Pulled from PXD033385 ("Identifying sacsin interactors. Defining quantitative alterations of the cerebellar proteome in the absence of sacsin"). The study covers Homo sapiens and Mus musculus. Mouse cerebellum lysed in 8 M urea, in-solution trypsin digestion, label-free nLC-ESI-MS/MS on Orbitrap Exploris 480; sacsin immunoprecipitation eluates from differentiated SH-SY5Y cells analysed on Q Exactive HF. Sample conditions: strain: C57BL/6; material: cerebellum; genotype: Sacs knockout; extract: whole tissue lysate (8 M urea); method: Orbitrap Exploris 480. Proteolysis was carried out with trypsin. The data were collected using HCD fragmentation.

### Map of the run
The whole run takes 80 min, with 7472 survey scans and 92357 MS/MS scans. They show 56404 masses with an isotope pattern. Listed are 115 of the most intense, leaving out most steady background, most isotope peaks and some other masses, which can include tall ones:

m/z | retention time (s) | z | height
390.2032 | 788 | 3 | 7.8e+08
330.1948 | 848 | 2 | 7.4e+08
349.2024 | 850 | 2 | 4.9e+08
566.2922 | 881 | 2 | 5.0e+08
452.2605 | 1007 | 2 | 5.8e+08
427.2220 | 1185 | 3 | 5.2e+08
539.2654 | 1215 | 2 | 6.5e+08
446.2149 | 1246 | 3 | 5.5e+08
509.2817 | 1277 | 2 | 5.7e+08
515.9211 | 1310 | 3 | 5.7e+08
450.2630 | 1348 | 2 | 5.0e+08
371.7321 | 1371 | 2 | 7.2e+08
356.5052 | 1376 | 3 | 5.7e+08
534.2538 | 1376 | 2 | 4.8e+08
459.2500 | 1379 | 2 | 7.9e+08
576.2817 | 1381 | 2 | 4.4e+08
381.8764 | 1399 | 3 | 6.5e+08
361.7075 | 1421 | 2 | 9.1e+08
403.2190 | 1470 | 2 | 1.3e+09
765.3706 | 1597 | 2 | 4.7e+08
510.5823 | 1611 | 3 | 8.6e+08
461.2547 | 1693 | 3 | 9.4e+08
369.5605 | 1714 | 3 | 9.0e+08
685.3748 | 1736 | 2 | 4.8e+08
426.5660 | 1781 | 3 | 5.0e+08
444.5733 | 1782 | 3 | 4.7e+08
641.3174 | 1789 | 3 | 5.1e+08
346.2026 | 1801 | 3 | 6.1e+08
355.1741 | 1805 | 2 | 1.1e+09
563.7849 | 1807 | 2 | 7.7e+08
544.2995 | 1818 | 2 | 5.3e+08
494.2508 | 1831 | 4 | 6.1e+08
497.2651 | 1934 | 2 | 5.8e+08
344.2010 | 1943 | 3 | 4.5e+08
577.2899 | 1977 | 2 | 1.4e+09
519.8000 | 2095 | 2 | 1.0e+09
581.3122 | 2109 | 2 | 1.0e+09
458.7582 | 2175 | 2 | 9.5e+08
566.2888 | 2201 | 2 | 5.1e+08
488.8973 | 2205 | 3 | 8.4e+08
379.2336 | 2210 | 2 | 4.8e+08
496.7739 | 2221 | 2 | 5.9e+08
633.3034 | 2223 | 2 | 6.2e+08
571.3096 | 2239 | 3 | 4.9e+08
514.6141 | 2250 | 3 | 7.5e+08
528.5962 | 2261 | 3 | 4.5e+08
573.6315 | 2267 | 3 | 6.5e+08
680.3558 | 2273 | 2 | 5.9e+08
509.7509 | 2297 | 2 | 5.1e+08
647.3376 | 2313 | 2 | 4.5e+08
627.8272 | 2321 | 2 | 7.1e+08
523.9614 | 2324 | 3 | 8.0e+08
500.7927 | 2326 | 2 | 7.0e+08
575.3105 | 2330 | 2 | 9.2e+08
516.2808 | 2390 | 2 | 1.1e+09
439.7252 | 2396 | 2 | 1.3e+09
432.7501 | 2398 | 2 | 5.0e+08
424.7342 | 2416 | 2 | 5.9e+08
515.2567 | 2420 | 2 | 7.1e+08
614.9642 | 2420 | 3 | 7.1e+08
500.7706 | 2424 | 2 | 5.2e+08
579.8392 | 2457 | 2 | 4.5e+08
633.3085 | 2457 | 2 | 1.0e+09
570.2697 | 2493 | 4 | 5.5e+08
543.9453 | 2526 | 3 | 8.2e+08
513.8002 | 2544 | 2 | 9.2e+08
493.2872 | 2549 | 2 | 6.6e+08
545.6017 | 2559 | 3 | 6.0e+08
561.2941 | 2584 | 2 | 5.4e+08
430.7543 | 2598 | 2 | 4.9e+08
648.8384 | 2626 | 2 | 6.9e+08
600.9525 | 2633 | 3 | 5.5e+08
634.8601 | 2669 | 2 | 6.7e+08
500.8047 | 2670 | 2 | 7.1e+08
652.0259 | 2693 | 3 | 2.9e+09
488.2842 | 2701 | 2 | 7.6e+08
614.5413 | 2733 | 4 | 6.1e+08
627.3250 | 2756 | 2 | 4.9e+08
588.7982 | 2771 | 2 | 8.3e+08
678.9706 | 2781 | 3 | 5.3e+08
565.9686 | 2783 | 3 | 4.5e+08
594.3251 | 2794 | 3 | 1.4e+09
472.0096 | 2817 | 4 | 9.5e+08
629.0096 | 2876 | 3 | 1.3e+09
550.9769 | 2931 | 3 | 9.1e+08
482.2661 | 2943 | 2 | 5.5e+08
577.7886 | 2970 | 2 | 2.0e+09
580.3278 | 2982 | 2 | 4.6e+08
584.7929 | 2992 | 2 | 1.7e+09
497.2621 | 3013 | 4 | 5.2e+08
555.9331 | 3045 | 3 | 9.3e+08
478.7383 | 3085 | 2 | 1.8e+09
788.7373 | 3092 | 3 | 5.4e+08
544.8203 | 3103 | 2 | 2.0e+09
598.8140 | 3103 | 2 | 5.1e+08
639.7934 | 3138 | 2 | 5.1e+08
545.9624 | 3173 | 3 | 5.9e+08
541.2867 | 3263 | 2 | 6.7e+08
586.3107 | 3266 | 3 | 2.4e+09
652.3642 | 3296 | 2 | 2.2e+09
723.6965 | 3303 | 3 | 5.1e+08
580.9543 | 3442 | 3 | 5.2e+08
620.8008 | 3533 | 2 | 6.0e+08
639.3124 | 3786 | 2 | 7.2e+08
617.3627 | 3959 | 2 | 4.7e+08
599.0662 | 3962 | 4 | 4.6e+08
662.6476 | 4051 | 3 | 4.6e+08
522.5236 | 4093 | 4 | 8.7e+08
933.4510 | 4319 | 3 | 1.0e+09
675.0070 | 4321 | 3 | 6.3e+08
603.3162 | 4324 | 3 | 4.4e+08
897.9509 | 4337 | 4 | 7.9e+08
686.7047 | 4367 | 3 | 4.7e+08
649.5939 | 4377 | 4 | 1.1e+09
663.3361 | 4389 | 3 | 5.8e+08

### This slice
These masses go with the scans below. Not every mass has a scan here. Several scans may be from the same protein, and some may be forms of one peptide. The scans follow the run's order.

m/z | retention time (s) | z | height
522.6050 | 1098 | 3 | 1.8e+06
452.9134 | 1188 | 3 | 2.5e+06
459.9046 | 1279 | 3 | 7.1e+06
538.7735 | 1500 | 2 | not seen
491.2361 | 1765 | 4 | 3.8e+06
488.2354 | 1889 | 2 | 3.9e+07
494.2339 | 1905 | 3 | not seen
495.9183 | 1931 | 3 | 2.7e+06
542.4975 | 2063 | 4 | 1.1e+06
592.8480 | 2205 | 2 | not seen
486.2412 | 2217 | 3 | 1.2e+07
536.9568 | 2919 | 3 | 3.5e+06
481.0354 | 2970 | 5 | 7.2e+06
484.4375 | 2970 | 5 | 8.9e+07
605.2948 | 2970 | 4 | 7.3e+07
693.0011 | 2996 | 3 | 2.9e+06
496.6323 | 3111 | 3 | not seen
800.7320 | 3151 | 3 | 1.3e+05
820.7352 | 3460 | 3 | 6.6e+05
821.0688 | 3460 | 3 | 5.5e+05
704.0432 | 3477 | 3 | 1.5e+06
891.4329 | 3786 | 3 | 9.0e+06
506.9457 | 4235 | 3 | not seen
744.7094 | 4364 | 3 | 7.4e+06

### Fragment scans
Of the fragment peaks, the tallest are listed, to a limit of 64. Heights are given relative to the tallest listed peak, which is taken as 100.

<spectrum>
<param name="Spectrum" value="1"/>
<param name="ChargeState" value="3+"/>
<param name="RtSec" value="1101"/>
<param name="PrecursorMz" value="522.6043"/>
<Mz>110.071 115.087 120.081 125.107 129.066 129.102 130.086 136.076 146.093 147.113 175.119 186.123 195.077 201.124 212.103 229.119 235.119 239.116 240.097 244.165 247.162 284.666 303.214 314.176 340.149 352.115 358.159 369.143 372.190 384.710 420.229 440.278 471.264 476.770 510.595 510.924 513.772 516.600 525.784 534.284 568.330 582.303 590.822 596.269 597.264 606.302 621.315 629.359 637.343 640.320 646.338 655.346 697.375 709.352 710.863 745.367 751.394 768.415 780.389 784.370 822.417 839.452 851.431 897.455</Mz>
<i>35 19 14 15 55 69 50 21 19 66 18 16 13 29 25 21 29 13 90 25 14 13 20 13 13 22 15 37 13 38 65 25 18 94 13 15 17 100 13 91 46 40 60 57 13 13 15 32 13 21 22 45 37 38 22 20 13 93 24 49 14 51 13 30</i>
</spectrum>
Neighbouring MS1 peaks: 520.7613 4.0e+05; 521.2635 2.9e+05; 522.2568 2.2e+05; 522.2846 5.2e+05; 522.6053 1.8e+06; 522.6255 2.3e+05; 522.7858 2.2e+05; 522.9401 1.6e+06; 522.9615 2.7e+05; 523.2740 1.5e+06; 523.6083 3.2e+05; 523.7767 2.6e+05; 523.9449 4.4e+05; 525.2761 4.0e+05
Assignments: 147.113 [y1 +K], 303.214 [y2 +R], 440.278 [y3 +H], 568.330 [y4 +Q], 284.666 [y4²⁺], 697.375 [y5 +E], 768.415 [y6 +A], 384.710 [y6²⁺], 839.452 [y7 +A], 420.229 [y7²⁺], 476.770 [y8²⁺ +L], 534.284 [y9²⁺ +D], 590.822 [y10²⁺ +L], 655.346 [y11²⁺ +E], 129.102 [y1-H2O], 130.086 [y1-NH3], 751.394 [y6-NH3], 822.417 [y7-NH3], 646.338 [y11-H2O²⁺], 710.863 [y12-NH3²⁺], 239.116 [b2-H2O], 240.097 [b2-NH3], 369.143 [b3-NH3], 596.269 [b5-H2O], 709.352 [b6-H2O], 780.389 [b7-H2O], 851.431 [b8-H2O], 516.600 [prec-H2O³⁺], 201.124 [internal LD-CO], 229.119 [internal LD], 340.149 [internal ELD-H2O], 358.159 [internal ELD], 110.071 [imm. H]
Putative peptide: QQELDLAAEQHRK
Est. probability: 0.99
Alternative assignments: none found

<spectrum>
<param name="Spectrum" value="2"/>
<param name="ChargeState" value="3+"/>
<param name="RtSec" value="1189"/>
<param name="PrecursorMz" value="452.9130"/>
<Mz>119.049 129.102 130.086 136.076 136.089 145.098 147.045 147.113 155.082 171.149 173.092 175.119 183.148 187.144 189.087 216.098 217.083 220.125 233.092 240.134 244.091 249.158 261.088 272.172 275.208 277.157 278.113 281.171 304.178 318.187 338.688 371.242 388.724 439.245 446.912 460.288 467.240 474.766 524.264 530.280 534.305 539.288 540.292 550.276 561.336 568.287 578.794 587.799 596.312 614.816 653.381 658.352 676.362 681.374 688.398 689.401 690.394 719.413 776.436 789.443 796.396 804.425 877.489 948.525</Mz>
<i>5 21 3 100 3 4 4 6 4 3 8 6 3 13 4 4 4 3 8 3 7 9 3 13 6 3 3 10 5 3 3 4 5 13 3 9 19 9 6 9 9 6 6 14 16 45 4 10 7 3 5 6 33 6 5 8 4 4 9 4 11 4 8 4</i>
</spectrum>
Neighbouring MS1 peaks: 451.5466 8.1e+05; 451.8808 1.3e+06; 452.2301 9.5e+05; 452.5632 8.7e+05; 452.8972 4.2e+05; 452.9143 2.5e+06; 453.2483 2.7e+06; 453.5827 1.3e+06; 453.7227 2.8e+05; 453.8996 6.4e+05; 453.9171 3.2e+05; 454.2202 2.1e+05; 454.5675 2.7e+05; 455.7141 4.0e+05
Assignments: 147.113 [y1 +K], 275.208 [y2 +K], 460.288 [y4 +GQ], 561.336 [y5 +T], 281.171 [y5²⁺], 676.362 [y6 +D], 338.688 [y6²⁺], 789.443 [y7 +I], 304.178 [b2 +RF], 467.240 [b3 +Y], 568.287 [b4 +T], 681.374 [b5 +I], 796.396 [b6 +D], 129.102 [y1-H2O], 130.086 [y1-NH3], 658.352 [y6-H2O], 550.276 [b4-H2O], 439.245 [a3], 540.292 [a4], 653.381 [a5], 446.912 [prec-H2O³⁺], 189.087 [internal DT-CO], 217.083 [internal DT], 136.076 [imm. Y]
Putative peptide: RFYTIDTGQKK
Est. probability: 0.99
Alternative assignments: none found

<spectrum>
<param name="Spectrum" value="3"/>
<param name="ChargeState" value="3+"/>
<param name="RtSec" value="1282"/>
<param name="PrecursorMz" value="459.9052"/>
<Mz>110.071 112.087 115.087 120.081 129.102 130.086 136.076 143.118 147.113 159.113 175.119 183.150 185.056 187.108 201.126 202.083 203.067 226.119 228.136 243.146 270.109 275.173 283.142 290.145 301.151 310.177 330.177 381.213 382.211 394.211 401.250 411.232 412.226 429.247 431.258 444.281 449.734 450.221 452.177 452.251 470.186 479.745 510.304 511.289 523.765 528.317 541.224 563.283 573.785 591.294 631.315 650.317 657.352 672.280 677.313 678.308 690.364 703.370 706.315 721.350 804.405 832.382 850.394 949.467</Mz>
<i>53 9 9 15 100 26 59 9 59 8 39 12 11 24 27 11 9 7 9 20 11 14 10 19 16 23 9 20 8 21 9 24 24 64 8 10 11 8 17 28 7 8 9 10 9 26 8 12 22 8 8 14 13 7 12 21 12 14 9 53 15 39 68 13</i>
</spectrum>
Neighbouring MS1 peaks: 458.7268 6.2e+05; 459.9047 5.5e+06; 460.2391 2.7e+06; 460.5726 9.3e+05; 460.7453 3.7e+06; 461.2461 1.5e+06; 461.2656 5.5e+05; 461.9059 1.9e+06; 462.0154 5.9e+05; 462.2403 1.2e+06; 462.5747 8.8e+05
Assignments: 147.113 [y1 +K], 310.177 [y2 +Y], 381.213 [y3 +A], 452.251 [y4 +A], 563.283 [y5 +E[-18.0106]], 650.317 [y6 +S], 721.350 [y7 +A], 850.394 [y8 +E], 949.467 [y9 +V], 243.146 [b2 +KN], 330.177 [b3 +S], 429.247 [b4 +V], 528.317 [b5 +V], 657.352 [b6 +E], 129.102 [y1-H2O], 130.086 [y1-NH3], 832.382 [y8-H2O], 226.119 [b2-NH3], 411.232 [b4-H2O], 510.304 [b5-H2O], 511.289 [b5-NH3], 401.250 [a4], 159.113 [internal SV-CO], 187.108 [internal SV], 202.083 [internal NS], 270.109 [internal ASE[-18.0106]], 283.142 [internal NSV-H2O], 301.151 [internal NSV], 136.076 [imm. Y]
Putative peptide: KNSVVEASE[-18.0106]AAYK
Est. probability: 0.60
Alternative assignments: KNSVVEAS[-18.0106]EAAYK, probability 0.30
The doubt is over which residue is modified.

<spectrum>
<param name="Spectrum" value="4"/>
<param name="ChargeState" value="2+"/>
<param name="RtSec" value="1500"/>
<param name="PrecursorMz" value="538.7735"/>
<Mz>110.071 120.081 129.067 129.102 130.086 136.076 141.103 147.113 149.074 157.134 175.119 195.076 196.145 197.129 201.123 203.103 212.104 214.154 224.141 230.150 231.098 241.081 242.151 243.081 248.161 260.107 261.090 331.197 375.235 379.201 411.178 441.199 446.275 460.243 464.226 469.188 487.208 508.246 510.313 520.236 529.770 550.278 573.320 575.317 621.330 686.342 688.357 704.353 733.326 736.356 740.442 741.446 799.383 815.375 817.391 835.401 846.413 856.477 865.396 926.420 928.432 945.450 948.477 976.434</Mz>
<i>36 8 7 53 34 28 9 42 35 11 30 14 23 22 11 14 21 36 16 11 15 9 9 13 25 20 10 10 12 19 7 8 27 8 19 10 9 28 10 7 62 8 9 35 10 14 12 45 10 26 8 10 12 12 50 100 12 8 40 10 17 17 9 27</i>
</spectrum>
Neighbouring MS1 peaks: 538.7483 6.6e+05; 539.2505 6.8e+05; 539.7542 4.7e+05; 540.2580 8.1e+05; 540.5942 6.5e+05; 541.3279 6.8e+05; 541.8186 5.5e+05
Assignments: 175.119 [y1 +R], 375.235 [y3 +VT], 446.275 [y4 +A], 575.317 [y5 +E], 704.353 [y6 +E], 835.401 [y7 +M], 948.477 [y8 +I], 242.151 [b2 +QI], 686.342 [y6-H2O], 817.391 [y7-H2O], 224.141 [b2-H2O], 214.154 [a2], 529.770 [prec-H2O²⁺]
Putative peptide: QIMEEAVTR
Est. probability: 0.99
Alternative assignments: none found

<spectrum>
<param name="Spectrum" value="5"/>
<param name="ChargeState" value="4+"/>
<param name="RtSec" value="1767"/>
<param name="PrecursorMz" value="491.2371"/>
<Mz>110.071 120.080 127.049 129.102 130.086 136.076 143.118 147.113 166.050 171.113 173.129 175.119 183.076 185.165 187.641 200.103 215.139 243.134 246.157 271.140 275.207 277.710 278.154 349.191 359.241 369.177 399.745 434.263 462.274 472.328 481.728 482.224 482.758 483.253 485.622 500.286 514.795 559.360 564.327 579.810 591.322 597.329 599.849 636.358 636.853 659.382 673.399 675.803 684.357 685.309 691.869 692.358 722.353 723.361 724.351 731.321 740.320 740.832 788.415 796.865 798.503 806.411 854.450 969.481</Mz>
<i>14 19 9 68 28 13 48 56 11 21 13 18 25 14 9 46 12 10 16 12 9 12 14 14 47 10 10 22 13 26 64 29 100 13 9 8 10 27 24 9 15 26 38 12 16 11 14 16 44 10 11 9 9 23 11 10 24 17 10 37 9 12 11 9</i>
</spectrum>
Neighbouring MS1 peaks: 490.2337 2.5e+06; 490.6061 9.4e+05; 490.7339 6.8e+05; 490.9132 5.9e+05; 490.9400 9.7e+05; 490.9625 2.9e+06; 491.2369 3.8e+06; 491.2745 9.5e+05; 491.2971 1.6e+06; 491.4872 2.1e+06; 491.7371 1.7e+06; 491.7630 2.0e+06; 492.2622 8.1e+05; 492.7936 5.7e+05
Assignments: 147.113 [y1 +K], 275.207 [y2 +K], 187.641 [y3²⁺ +V], 806.411 [y7], 969.481 [y8 +Y], 675.803 [y11²⁺ +EDH], 740.320 [y12²⁺ +E], 796.865 [y13²⁺ +L], 200.103 [b2 +AQ], 271.140 [b3 +A], 129.102 [y1-H2O], 130.086 [y1-NH3], 731.321 [y12-H2O²⁺], 183.076 [b2-NH3], 723.361 [b7-H2O], 724.351 [b7-NH3], 110.071 [imm. H], 136.076 [imm. Y]
Putative peptide: AQAVLEEDHYGMEDVKK
Est. probability: 0.99
Alternative assignments: none found

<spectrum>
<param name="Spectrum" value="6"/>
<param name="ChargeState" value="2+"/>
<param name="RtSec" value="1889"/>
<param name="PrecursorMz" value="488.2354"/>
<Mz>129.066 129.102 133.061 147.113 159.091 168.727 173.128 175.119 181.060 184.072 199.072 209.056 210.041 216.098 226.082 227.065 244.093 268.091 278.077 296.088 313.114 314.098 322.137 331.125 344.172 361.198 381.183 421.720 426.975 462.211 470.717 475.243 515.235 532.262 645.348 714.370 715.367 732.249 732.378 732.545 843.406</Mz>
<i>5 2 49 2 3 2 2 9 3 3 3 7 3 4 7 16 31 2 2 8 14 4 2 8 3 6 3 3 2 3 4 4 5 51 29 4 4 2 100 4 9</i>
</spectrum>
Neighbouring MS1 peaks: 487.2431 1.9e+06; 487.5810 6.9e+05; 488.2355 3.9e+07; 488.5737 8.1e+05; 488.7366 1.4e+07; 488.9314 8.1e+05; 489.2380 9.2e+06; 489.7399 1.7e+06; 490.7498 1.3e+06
Assignments: 175.119 [y1 +R], 361.198 [y2 +W], 475.243 [y3 +N], 532.262 [y4 +G], 645.348 [y5 +L], 732.378 [y6 +S], 244.093 [b2 +DQ], 331.125 [b3 +S], 344.172 [y2-NH3], 515.235 [y4-NH3], 714.370 [y6-H2O], 843.406 [y7-NH3], 421.720 [y7-H2O²⁺], 226.082 [b2-H2O], 227.065 [b2-NH3], 313.114 [b3-H2O], 314.098 [b3-NH3], 216.098 [a2], 159.091 [imm. W]
Putative peptide: DQSLGNWR
Est. probability: 0.99
Alternative assignments: none found

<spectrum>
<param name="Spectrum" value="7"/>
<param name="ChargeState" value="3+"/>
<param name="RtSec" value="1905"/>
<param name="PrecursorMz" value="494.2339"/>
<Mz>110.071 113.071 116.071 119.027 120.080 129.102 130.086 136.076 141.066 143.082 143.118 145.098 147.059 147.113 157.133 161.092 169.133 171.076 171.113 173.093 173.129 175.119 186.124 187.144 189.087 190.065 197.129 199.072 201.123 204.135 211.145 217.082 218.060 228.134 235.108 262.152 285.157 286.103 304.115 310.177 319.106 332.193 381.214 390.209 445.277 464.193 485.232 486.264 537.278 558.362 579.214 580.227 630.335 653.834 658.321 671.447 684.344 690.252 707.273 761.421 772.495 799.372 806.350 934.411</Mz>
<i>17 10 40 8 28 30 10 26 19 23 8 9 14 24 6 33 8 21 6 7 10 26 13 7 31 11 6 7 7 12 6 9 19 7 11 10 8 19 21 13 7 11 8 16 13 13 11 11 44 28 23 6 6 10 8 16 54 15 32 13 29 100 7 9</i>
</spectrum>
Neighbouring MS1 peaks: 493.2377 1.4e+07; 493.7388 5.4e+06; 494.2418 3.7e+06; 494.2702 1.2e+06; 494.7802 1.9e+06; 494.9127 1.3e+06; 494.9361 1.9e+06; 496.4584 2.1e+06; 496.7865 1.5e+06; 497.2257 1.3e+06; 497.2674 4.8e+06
Assignments: 175.119 [y1 +R], 464.193 [y3 +C[+57.0215]E], 579.214 [y4 +D], 707.273 [y5 +Q], 806.350 [y6 +V], 934.411 [y8 +GA], 171.113 [b2 +LG], 285.157 [b3 +N], 690.252 [y5-NH3], 658.321 [b7-NH3], 143.118 [a2], 136.076 [imm. Y]
Putative peptide: LGNYVGAVQDC[+57.0215]ER
Est. probability: 0.99
Alternative assignments: none found

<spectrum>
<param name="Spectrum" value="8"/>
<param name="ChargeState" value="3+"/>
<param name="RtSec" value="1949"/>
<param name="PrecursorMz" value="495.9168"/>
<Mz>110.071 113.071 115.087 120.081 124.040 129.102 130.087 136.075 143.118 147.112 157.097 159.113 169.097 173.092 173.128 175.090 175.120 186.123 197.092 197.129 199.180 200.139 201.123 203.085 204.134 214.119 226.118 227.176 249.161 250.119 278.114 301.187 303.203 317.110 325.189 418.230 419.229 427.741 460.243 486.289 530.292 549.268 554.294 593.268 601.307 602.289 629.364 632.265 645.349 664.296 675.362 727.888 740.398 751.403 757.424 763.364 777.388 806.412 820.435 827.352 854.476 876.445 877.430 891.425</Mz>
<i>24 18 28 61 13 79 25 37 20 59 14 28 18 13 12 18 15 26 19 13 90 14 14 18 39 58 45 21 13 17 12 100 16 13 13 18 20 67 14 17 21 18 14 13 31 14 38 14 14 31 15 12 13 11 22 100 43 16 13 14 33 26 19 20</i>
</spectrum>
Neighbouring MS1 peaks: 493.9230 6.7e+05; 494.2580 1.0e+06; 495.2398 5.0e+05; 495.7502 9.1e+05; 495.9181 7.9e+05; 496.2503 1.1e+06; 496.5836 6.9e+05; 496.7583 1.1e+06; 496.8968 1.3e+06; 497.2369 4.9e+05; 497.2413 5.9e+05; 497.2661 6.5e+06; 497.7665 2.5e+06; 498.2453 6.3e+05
Assignments: 147.112 [y1 +K], 204.134 [y2 +G], 301.187 [y3 +P], 530.292 [y5 +TQ], 629.364 [y6 +V], 757.424 [y7 +Q], 854.476 [y8 +P], 427.741 [y8²⁺], 203.085 [b2 +MA], 632.265 [b7], 129.102 [y1-H2O], 130.087 [y1-NH3], 186.123 [y2-H2O], 740.398 [y7-NH3], 419.229 [y8-NH3²⁺], 175.090 [a2], 317.110 [internal DSGG], 325.189 [internal PQV], 554.294 [internal PQVTQ]
Putative peptide: MADSGGLPQVTQPGK
Est. probability: 0.99
Alternative assignments: none found

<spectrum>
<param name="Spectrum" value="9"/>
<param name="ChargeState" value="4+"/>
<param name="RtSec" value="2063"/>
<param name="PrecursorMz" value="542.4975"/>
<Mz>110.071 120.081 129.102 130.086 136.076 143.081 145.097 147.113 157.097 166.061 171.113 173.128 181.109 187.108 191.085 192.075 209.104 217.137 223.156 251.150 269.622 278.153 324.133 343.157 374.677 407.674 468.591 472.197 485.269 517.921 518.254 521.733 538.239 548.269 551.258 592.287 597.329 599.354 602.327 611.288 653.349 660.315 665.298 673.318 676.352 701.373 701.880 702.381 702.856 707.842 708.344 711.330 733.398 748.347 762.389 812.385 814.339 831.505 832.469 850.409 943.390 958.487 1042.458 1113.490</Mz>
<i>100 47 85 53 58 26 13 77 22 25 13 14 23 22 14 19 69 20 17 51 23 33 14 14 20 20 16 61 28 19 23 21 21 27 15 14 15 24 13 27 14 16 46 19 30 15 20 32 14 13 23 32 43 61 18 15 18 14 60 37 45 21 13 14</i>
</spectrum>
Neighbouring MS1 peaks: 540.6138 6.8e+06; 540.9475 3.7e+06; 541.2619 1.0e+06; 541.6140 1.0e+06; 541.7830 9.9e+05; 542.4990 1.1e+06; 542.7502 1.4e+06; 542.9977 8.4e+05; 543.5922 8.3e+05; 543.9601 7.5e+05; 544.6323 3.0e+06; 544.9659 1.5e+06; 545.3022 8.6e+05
Assignments: 147.113 [y1 +K], 548.269 [y5], 711.330 [y6 +Y], 812.385 [y7 +T], 538.239 [b4], 269.622 [b4²⁺], 343.157 [b5²⁺ +F], 814.339 [b6 +E], 407.674 [b6²⁺], 943.390 [b7 +E], 472.197 [b7²⁺], 1042.458 [b8 +V], 521.733 [b8²⁺], 1113.490 [b9 +A], 129.102 [y1-H2O], 130.086 [y1-NH3], 110.071 [imm. H], 120.081 [imm. F], 136.076 [imm. Y]
Putative peptide: RHEDFEEVAQNTYTNADK
Est. probability: 0.99
Alternative assignments: none found

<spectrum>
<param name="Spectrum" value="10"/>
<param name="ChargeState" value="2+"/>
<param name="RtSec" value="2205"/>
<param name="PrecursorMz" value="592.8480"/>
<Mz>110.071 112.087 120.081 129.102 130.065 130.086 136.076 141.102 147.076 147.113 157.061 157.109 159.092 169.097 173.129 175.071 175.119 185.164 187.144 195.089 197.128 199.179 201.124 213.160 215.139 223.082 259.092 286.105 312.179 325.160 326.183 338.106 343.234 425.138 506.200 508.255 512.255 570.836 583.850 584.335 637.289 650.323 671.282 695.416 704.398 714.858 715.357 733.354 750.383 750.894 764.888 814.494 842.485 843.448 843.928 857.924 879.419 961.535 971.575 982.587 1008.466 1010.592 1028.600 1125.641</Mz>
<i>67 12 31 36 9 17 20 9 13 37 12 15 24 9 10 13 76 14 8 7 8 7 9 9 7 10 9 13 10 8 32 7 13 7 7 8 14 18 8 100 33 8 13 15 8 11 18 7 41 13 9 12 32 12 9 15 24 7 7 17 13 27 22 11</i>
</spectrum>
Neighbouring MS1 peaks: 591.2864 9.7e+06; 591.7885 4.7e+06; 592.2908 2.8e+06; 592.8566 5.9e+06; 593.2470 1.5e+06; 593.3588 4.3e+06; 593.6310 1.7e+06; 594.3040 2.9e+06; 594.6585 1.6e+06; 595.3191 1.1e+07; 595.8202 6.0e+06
Assignments: 175.119 [y1 +R], 704.398 [y6], 971.575 [y9 +GPI], 1028.600 [y10 +G], 695.416 [b7], 842.485 [b8 +F], 1010.592 [b10 +PA], 157.109 [y1-H2O], 326.183 [y3-NH3], 814.494 [a8], 982.587 [a10], 583.850 [prec-H2O²⁺], 584.335 [prec-NH3²⁺], 112.087 [imm. R-NH3], 120.081 [imm. F]
Putative peptide: RGGPILTFPAR
Est. probability: 0.99
Alternative assignments: none found

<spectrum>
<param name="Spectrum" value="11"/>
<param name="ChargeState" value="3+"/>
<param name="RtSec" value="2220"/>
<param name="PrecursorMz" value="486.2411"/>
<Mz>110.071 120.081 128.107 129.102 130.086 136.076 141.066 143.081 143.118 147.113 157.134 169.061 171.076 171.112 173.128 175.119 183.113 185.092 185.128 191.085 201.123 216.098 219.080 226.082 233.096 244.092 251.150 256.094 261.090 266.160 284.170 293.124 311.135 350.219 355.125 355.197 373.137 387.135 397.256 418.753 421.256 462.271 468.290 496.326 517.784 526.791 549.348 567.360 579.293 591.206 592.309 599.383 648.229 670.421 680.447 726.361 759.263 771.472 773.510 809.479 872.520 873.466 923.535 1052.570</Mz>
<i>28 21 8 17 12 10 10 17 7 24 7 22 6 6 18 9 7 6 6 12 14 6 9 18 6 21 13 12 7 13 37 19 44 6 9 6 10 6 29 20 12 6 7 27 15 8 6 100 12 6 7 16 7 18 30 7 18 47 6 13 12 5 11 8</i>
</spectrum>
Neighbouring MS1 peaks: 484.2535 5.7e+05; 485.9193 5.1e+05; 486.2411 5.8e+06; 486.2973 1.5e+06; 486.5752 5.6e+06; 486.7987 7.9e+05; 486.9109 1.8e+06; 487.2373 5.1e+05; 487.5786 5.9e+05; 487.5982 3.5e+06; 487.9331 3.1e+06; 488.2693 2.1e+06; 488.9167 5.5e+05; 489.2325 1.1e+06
Assignments: 147.113 [y1 +K], 284.170 [y2 +H], 397.256 [y3 +L], 496.326 [y4 +V], 567.360 [y5 +A], 680.447 [y6 +I], 809.479 [y7 +E], 923.535 [y8 +N], 462.271 [y8²⁺], 1052.570 [y9 +E], 526.791 [y9²⁺], 592.309 [y10²⁺ +M], 648.229 [b6], 129.102 [y1-H2O], 130.086 [y1-NH3], 266.160 [y2-H2O], 517.784 [y9-H2O²⁺], 169.061 [b2-H2O], 256.094 [b3-H2O], 387.135 [b4-H2O], 759.263 [b7-H2O], 143.118 [internal AV-CO], 157.134 [internal IA-CO], 171.112 [internal AV], 185.128 [internal IA], 191.085 [internal SM-CO], 216.098 [internal EN-CO], 219.080 [internal SM], 226.082 [internal EN-H2O], 233.096 [internal ME-CO], 244.092 [internal EN], 251.150 [internal LH], 261.090 [internal ME], 350.219 [internal VLH], 355.125 [internal ENE-H2O], 373.137 [internal ENE], 421.256 [internal AVLH], 110.071 [imm. H]
Putative peptide: EGSMENEIAVLHK
Est. probability: 0.99
Alternative assignments: none found

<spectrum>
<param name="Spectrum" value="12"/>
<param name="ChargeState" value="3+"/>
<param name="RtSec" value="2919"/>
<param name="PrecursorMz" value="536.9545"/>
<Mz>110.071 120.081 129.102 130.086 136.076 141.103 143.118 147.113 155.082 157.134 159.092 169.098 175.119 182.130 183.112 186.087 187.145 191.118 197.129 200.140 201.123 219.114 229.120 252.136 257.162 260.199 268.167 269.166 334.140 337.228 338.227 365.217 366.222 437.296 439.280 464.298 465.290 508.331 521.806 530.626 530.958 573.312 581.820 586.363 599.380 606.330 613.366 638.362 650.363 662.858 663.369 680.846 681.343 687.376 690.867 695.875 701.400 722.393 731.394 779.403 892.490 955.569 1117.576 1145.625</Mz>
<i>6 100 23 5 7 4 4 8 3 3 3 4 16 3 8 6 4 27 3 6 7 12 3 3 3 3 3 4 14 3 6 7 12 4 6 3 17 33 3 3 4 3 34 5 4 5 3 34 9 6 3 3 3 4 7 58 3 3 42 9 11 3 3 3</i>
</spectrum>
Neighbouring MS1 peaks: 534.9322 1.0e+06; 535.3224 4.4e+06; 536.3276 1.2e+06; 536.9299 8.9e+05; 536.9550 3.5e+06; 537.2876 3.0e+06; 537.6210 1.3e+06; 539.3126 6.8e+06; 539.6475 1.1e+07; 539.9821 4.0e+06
Assignments: 175.119 [y1 +R], 586.363 [y5], 701.400 [y6 +D], 581.820 [y10²⁺], 638.362 [y11²⁺ +L], 695.875 [y12²⁺ +D], 731.394 [y13²⁺ +A], 219.114 [b2 +FA], 334.140 [b3 +D], 257.162 [y2-NH3], 573.312 [y10-NH3²⁺], 722.393 [y13-H2O²⁺], 191.118 [a2], 201.123 [internal DL-CO], 229.120 [internal DL], 120.081 [imm. F]
Putative peptide: FADLGTFRDQAIVR
Est. probability: 0.99
Alternative assignments: none found

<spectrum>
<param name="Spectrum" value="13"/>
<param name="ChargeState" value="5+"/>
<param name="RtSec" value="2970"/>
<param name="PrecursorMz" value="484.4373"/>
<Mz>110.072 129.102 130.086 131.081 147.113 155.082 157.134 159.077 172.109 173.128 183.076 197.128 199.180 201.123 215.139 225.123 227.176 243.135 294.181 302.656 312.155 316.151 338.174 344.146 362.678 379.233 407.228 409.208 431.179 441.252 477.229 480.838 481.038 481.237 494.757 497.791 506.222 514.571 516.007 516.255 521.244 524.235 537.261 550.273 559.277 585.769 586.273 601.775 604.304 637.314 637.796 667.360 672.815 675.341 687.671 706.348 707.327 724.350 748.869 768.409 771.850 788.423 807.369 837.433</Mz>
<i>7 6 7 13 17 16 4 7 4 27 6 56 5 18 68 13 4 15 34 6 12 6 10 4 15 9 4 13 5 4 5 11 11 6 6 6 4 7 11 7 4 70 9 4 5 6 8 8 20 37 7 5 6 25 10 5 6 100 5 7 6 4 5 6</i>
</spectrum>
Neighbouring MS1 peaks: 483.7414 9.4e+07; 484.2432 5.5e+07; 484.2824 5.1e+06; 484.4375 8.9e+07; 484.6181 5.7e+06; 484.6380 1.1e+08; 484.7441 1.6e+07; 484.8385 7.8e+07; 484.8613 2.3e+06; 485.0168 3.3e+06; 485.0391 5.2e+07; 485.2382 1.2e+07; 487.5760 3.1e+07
Assignments: 147.113 [y1 +K], 604.304 [y5], 302.656 [y5²⁺], 675.341 [y6 +A], 338.174 [y6²⁺], 788.423 [y7 +L], 494.757 [y9²⁺ +EA], 559.277 [y10²⁺ +E], 748.869 [y13²⁺ +HEL], 687.671 [y18³⁺], 129.102 [y1-H2O], 130.086 [y1-NH3], 550.273 [y10-H2O²⁺], 183.076 [b2-NH3], 521.244 [b10-H2O²⁺], 585.769 [b11-H2O²⁺], 707.327 [b13-NH3²⁺], 771.850 [b14-NH3²⁺], 807.369 [b15-NH3²⁺], 172.109 [a2], 480.838 [prec-H2O⁵⁺], 110.072 [imm. H], 481.038 [prec-H2O⁵⁺ 13C], 481.237 [prec-H2O⁵⁺ 13C2], 586.273 [b11-H2O²⁺ 13C]
Putative peptide: QASAAENHIHELEEALAGERDK
Est. probability: 0.90
Alternative assignments: none found

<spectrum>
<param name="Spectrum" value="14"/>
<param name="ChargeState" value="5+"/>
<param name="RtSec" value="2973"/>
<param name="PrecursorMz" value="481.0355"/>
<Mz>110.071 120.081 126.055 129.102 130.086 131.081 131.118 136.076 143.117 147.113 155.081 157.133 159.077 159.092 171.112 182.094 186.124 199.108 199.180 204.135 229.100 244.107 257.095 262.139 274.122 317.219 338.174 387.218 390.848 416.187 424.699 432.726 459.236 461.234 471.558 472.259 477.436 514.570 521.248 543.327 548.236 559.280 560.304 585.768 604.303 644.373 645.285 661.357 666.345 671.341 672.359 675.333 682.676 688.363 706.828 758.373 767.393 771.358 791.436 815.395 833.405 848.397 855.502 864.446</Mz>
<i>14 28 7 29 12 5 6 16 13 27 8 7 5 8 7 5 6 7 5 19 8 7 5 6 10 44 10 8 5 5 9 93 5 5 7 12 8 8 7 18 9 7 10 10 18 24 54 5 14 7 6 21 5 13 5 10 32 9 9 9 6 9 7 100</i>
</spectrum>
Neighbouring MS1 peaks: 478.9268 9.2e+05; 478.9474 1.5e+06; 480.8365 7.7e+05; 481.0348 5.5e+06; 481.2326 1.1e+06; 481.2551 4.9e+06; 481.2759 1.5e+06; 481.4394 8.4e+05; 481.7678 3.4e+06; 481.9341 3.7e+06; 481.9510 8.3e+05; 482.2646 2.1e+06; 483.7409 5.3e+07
Against scan 13, this peptide measures about 17.01 Da lighter. The peaks in common include scan 13's y1, y5, y6²⁺ and y10²⁺.
Assignments: 147.113 [y1 +K], 262.139 [y2 +D], 604.303 [y5 +GER], 338.174 [y6²⁺ +A], 559.280 [y10²⁺], 129.102 [y1-H2O], 130.086 [y1-NH3], 671.341 [y12-H2O²⁺], 155.081 [a2], 110.071 [imm. H]
Putative peptide: [-17.0265]-QASAAENHIHELEEALAGERDK
Est. probability: 0.60
Alternative assignments: LC[+57.0215]C[+57.0215]LEKGPNGYGFHLHGEKGK, probability 0.10; something unlisted, probability 0.30
The evidence is split between these peptides.

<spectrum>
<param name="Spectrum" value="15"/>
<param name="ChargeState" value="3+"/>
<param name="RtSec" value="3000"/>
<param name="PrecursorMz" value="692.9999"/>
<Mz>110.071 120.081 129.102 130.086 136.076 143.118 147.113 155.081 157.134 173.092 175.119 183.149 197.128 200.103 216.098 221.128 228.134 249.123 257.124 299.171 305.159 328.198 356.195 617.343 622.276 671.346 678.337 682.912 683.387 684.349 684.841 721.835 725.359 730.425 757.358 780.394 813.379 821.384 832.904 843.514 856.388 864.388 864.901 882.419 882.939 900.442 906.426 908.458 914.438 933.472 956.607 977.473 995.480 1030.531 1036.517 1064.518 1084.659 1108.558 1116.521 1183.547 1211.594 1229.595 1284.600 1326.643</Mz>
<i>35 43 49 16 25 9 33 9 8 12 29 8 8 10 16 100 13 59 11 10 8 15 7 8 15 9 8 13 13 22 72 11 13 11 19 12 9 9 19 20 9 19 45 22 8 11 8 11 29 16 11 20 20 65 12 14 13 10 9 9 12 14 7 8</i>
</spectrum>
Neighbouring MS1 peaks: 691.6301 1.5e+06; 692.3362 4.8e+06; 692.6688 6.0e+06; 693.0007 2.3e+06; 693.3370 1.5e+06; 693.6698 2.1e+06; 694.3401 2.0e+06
Assignments: 147.113 [y1 +K], 617.343 [y5], 780.394 [y6 +Y], 908.458 [y7 +Q], 1036.517 [y8 +Q], 1183.547 [y9 +M[+15.9949]], 1284.600 [y10 +T], 721.835 [y12²⁺ +SA], 757.358 [y13²⁺ +A], 821.384 [y14²⁺ +Q], 864.901 [y15²⁺ +S], 914.438 [y16²⁺ +V], 249.123 [b2 +TF], 129.102 [y1-H2O], 130.086 [y1-NH3], 725.359 [y13-CH4SO²⁺], 832.904 [y15-CH4SO²⁺], 856.388 [y15-NH3²⁺], 221.128 [a2], 120.081 [imm. F], 136.076 [imm. Y]
Putative peptide: TFVSQASATM[+15.9949]QQYAQRDK as its M+1 isotope
Est. probability: 0.99
Alternative assignments: none found

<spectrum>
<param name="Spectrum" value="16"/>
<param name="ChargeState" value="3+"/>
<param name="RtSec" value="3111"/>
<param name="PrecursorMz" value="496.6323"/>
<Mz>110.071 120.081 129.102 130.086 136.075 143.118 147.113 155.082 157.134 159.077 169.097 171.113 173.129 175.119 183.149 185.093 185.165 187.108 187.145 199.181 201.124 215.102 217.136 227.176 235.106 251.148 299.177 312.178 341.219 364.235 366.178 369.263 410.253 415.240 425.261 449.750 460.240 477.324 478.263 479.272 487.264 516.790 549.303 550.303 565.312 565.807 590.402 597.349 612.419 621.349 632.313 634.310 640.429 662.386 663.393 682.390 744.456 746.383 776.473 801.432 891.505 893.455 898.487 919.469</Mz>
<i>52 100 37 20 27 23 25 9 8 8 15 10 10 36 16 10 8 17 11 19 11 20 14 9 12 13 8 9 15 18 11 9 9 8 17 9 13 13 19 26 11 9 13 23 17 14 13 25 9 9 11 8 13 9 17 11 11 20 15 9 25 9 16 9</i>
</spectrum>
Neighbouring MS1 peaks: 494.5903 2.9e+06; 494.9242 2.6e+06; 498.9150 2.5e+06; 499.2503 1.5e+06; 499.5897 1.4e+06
Assignments: 175.119 [y1 +R], 312.178 [y2 +H], 425.261 [y3 +L], 597.349 [y5 +TA], 299.177 [y5²⁺], 801.432 [y7 +GF], 898.487 [y8 +P], 449.750 [y8²⁺], 227.176 [b2 +LI], 364.235 [b3 +H], 477.324 [b4 +L], 590.402 [b5 +I], 479.272 [y4-NH3], 199.181 [a2], 110.071 [imm. H], 120.081 [imm. F]
Putative peptide: LIHLIPGFTALHR
Est. probability: 0.99
Alternative assignments: none found

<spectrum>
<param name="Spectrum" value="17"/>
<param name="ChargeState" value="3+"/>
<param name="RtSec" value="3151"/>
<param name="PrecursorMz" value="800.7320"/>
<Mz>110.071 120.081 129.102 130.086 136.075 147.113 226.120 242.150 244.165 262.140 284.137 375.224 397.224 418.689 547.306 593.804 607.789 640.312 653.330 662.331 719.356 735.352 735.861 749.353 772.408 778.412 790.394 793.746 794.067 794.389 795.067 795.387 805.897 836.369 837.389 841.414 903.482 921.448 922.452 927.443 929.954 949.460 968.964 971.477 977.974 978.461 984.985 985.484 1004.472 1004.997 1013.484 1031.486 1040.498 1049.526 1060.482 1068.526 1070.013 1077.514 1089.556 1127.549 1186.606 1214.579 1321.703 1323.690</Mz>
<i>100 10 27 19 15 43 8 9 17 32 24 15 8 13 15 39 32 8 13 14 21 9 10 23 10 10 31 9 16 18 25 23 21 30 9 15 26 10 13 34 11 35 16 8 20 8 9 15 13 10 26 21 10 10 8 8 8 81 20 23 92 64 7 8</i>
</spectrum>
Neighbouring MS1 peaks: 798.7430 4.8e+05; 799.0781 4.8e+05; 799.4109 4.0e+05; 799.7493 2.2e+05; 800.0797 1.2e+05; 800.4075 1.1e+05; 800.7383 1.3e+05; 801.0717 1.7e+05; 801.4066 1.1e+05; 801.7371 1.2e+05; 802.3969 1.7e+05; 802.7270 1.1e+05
Assignments: 147.113 [y1 +K], 262.140 [y2 +D], 375.224 [y3 +L], 547.306 [y5 +TA], 662.331 [y6 +D], 719.356 [y7 +G], 790.394 [y8 +A], 903.482 [y9 +I], 1089.556 [y10 +W], 1186.606 [y11 +P], 593.804 [y11²⁺], 1323.690 [y12 +H], 836.369 [b7], 418.689 [b7²⁺], 949.460 [b8 +L], 1077.514 [b9 +Q], 1214.579 [b10 +H], 607.789 [b10²⁺], 749.353 [b12²⁺ +PW], 805.897 [b13²⁺ +I], 841.414 [b14²⁺ +A], 927.443 [b16²⁺ +GD], 977.974 [b17²⁺ +T], 1013.484 [b18²⁺ +A], 1070.013 [b19²⁺ +L], 1127.549 [b20²⁺ +D], 129.102 [y1-H2O], 130.086 [y1-NH3], 653.330 [y12-H2O²⁺], 1040.498 [y19-NH3²⁺], 1060.482 [b9-NH3], 968.964 [b17-H2O²⁺], 1004.472 [b18-H2O²⁺], 1049.526 [a9], 795.067 [prec-NH3³⁺], 242.150 [internal LQ], 284.137 [internal PW], 397.224 [internal PWI], 640.312 [internal PWIAGD], 110.071 [imm. H], 120.081 [imm. F]
Putative peptide: RFTCEQALQHPWIAGDTALDK
Est. probability: 0.99
Alternative assignments: none found

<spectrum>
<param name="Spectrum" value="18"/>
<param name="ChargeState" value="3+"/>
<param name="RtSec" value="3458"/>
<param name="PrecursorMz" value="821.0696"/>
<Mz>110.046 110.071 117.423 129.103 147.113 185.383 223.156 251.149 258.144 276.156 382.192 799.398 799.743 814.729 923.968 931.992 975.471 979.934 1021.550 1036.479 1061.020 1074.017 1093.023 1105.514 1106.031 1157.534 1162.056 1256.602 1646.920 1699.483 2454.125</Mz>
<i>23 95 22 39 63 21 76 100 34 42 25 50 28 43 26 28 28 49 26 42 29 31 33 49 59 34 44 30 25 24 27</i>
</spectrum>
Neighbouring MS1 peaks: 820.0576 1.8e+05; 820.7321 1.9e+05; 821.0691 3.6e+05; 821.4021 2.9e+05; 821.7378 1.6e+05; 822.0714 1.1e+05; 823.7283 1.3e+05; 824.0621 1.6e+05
Assignments: 147.113 [y1 +K], 276.156 [y2 +E], 975.471 [y17²⁺], 1105.514 [y19²⁺ +ME], 1162.056 [y20²⁺ +L], 251.149 [b2 +HL], 382.192 [b3 +M], 979.934 [b17²⁺], 1036.479 [b18²⁺ +I], 1093.023 [b19²⁺ +I], 1157.534 [b20²⁺ +E], 129.103 [y1-H2O], 258.144 [y2-H2O], 223.156 [a2], 799.398 [prec-CH4SO³⁺], 814.729 [prec-H2O³⁺], 110.071 [imm. H]
Putative peptide: HLMESPANEM[+15.9949]TPTRFAEIIEK as its M+1 isotope
Est. probability: 0.65
Alternative assignments: HLM[+15.9949]ESPANEMTPTRFAEIIEK as its M+1 isotope, probability 0.15; HLMESPANEMTP[+15.9949]TRFAEIIEK as its M+1 isotope, probability 0.05; something unlisted, probability 0.15
The doubt is over which residue is modified.

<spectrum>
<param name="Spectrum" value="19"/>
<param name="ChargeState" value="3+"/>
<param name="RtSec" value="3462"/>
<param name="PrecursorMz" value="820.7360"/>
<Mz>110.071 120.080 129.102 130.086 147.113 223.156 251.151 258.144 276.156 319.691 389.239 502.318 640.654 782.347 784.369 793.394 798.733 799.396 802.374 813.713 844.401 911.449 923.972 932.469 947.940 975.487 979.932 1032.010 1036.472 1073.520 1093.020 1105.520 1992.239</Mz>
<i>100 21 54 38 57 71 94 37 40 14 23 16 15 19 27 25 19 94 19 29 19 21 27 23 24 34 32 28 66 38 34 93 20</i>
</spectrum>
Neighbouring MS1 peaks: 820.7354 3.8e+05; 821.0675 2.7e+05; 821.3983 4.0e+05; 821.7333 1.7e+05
Assignments: 147.113 [y1 +K], 276.156 [y2 +E], 389.239 [y3 +I], 502.318 [y4 +I], 923.972 [y16²⁺], 1032.010 [y18²⁺ +ES], 1105.520 [y19²⁺ +M[+15.9949]], 251.151 [b2 +HL], 782.347 [b7], 979.932 [b17²⁺], 1036.472 [b18²⁺ +I], 1093.020 [b19²⁺ +I], 129.102 [y1-H2O], 130.086 [y1-NH3], 258.144 [y2-H2O], 1073.520 [y19-CH4SO²⁺], 223.156 [a2], 799.396 [prec-CH4SO³⁺], 110.071 [imm. H], 120.080 [imm. F]
Putative peptide: HLM[+15.9949]ESPANEMTPTRFAEIIEK
Est. probability: 0.90
Alternative assignments: none found

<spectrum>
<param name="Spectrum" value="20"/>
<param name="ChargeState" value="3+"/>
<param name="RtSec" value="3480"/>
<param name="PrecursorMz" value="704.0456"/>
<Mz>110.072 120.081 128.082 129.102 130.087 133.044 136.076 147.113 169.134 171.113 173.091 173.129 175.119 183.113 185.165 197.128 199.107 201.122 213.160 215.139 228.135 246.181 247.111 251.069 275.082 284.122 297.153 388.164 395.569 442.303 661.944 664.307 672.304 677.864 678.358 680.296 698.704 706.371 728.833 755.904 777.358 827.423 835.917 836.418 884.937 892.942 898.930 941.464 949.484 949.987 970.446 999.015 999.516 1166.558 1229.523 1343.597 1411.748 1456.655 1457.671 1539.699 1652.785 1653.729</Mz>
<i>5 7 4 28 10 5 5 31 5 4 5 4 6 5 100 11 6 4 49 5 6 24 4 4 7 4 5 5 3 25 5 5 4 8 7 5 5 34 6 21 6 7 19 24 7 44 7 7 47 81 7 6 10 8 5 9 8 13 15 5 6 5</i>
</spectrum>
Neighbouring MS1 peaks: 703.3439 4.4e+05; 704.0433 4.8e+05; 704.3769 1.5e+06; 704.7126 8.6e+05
Assignments: 147.113 [y1 +K], 246.181 [y2 +V], 173.129 [y3²⁺ +V], 442.303 [y4 +P], 677.864 [y11²⁺], 1411.748 [y12 +G], 706.371 [y12²⁺], 755.904 [y13²⁺ +V], 835.917 [y14²⁺ +C[+57.0215]], 892.942 [y15²⁺ +N], 949.484 [y16²⁺ +L], 999.015 [y17²⁺ +V], 213.160 [b2 +LV], 129.102 [y1-H2O], 130.087 [y1-NH3], 185.165 [a2], 169.134 [internal PV-CO], 197.128 [internal PV], 228.135 [internal LN], 275.082 [internal NC[+57.0215]], 284.122 [internal GEP], 388.164 [internal LNC[+57.0215]], 120.081 [imm. F], 133.044 [imm. C(cam)], 136.076 [imm. Y], 836.418 [y14²⁺ 13C], 949.987 [y16²⁺ 13C], 999.516 [y17²⁺ 13C]
Putative peptide: LVLNC[+57.0215]VGPYRFYGEPVVK
Est. probability: 0.99
Alternative assignments: none found

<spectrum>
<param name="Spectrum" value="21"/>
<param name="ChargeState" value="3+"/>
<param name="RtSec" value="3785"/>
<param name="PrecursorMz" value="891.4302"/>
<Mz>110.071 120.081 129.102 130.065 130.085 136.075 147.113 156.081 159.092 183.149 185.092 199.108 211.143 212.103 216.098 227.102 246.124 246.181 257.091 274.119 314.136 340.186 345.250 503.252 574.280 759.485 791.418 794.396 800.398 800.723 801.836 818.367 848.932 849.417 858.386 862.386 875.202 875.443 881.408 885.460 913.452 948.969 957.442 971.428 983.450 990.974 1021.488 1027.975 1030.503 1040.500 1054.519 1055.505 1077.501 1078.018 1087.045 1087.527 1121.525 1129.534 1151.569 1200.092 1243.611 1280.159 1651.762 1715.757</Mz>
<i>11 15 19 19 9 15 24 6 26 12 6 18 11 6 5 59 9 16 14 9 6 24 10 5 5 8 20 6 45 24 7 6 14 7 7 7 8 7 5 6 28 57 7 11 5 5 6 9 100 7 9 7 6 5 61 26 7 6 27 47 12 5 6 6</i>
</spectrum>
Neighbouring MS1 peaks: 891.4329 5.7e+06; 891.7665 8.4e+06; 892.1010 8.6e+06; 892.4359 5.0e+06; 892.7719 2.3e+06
Assignments: 147.113 [y1 +K], 246.181 [y2 +V], 345.250 [y3 +V], 791.418 [y14²⁺], 848.932 [y15²⁺ +D], 913.452 [y16²⁺ +E], 948.969 [y17²⁺ +A], 1030.503 [y18²⁺ +Y], 1087.045 [y19²⁺ +I], 1151.569 [y20²⁺ +E], 1200.092 [y21²⁺ +P], 800.398 [y21³⁺], 1243.611 [y22²⁺ +S], 274.119 [b2 +WS], 129.102 [y1-H2O], 130.085 [y1-NH3], 246.124 [a2], 185.092 [internal SP], 199.108 [internal PE-CO], 227.102 [internal PE], 314.136 [internal SPE], 340.186 [internal PEI], 503.252 [internal PEIY], 120.081 [imm. F], 136.075 [imm. Y], 159.092 [imm. W]
Putative peptide: WSPEIYAEDSGEYTREPGFIVVK
Est. probability: 0.99
Alternative assignments: none found

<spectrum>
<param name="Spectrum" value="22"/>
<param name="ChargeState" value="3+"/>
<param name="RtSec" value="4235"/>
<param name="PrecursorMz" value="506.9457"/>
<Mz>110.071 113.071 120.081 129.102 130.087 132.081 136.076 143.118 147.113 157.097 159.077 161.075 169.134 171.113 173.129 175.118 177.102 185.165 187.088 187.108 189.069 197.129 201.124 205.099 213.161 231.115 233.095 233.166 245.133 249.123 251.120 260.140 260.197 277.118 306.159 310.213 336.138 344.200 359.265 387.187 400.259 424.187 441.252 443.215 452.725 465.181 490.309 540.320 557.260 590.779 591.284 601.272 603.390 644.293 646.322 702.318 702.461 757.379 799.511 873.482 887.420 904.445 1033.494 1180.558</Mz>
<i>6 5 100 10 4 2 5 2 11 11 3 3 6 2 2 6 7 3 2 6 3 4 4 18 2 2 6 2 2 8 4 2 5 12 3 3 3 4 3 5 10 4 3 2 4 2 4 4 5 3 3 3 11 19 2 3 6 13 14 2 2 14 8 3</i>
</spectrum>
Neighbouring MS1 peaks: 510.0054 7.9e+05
Assignments: 147.113 [y1 +K], 260.197 [y2 +I], 359.265 [y3 +V], 490.309 [y4 +M], 603.390 [y5 +L], 702.461 [y6 +V], 799.511 [y7 +P], 400.259 [y7²⁺], 233.095 [b2 +TM], 129.102 [y1-H2O], 130.087 [y1-NH3], 702.318 [b7-H2O], 205.099 [a2], 310.213 [internal PVL], 344.200 [internal VLM], 387.187 [internal TGLD], 441.252 [internal PVLM], 540.320 [internal PVLMV]
Putative peptide: TMTGLDTPVLMVIK
Est. probability: 0.99
Alternative assignments: none found

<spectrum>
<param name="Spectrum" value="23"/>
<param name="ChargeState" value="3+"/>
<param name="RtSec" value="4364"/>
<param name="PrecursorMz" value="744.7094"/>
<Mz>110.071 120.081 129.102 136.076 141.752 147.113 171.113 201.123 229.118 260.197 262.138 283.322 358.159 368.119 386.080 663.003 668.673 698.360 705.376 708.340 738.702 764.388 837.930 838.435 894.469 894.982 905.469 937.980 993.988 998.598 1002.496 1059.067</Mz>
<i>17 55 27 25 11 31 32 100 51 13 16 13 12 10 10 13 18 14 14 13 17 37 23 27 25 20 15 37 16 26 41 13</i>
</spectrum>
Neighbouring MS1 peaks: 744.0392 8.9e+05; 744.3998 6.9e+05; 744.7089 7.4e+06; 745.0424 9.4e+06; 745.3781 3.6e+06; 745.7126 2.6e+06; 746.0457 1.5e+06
Assignments: 147.113 [y1 +K], 262.138 [y2 +D], 705.376 [y7], 837.930 [y15²⁺], 894.469 [y16²⁺ +L], 937.980 [y17²⁺ +S], 1002.496 [y18²⁺ +E], 668.673 [y18³⁺], 229.118 [b2 +DL], 358.159 [b3 +E], 764.388 [b13²⁺], 129.102 [y1-H2O], 993.988 [y18-NH3²⁺], 201.123 [a2], 738.702 [prec-H2O³⁺], 110.071 [imm. H], 120.081 [imm. F], 838.435 [y15²⁺ 13C]
Putative peptide: DLESLFHRSEAELATALSDK
Est. probability: 0.90
Alternative assignments: none found

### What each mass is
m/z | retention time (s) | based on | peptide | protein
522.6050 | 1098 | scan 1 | QQELDLAAEQHRK | Trio
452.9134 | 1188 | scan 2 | RFYTIDTGQKK | Oxr1
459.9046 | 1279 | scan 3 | KNSVVEASE[-18.0106]AAYK (site uncertain) | Ywhah
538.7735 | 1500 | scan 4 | QIMEEAVTR | Sgsm1 (or a close relative)
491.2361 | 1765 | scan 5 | AQAVLEEDHYGMEDVKK | Lonp1
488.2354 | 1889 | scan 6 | DQSLGNWR | Lmnb2
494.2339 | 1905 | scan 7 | LGNYVGAVQDC[+57.0215]ER | Sgta
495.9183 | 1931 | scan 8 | MADSGGLPQVTQPGK | Ndrg4
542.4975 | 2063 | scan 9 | RHEDFEEVAQNTYTNADK | Trio
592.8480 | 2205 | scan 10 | RGGPILTFPAR | Trio (or a close relative)
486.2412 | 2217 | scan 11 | EGSMENEIAVLHK | Camk1
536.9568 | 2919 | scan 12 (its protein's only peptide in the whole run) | FADLGTFRDQAIVR | Cdh22 (rests on one peptide)
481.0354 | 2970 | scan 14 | [-17.0265]-QASAAENHIHELEEALAGERDK (uncertain) | Lmnb2, if the peptide is right
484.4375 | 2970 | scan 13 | QASAAENHIHELEEALAGERDK | Lmnb2
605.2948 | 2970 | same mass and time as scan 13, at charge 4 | QASAAENHIHELEEALAGERDK | Lmnb2
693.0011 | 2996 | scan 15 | TFVSQASATM[+15.9949]QQYAQRDK as its M+1 isotope | Oxr1
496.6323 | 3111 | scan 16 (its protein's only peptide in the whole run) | LIHLIPGFTALHR | Ksr2 (rests on one peptide)
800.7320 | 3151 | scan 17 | RFTCEQALQHPWIAGDTALDK | Camk1
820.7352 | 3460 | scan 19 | HLM[+15.9949]ESPANEMTPTRFAEIIEK | Lap3
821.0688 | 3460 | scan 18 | HLMESPANEM[+15.9949]TPTRFAEIIEK as its M+1 isotope (site uncertain) | Lap3
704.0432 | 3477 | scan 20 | LVLNC[+57.0215]VGPYRFYGEPVVK | Sccpdh
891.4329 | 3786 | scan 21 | WSPEIYAEDSGEYTREPGFIVVK | Oxr1
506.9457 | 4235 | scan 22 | TMTGLDTPVLMVIK | Oxr1
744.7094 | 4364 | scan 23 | DLESLFHRSEAELATALSDK | Lmnb2

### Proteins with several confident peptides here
- Scans 1, 9 and 10: 3 peptides of Triple functional domain protein (Trio, Q0KL02). These scans cover residues 83-93, 609-626 and 889-901 of its 3102 residues. 1 of the peptides could also come from a close relative.
- Scans 2, 15, 21 and 22: 4 peptides of Oxidation resistance protein 1 (Oxr1, Q4KMM3). These scans cover residues 69-79, 562-579, 602-624 and 747-760 of its 866 residues.
- Scans 6, 13 and 23: 3 peptides of Lamin-B2 (Lmnb2, P21619). These scans cover residues 129-148, 305-326 and 471-478 of its 596 residues. Scan 14 may belong here too.
- Scans 11 and 17: 2 peptides of Calcium/calmodulin-dependent protein kinase type 1 (Camk1, Q91YS8). These scans cover residues 60-72 and 264-284 of its 374 residues.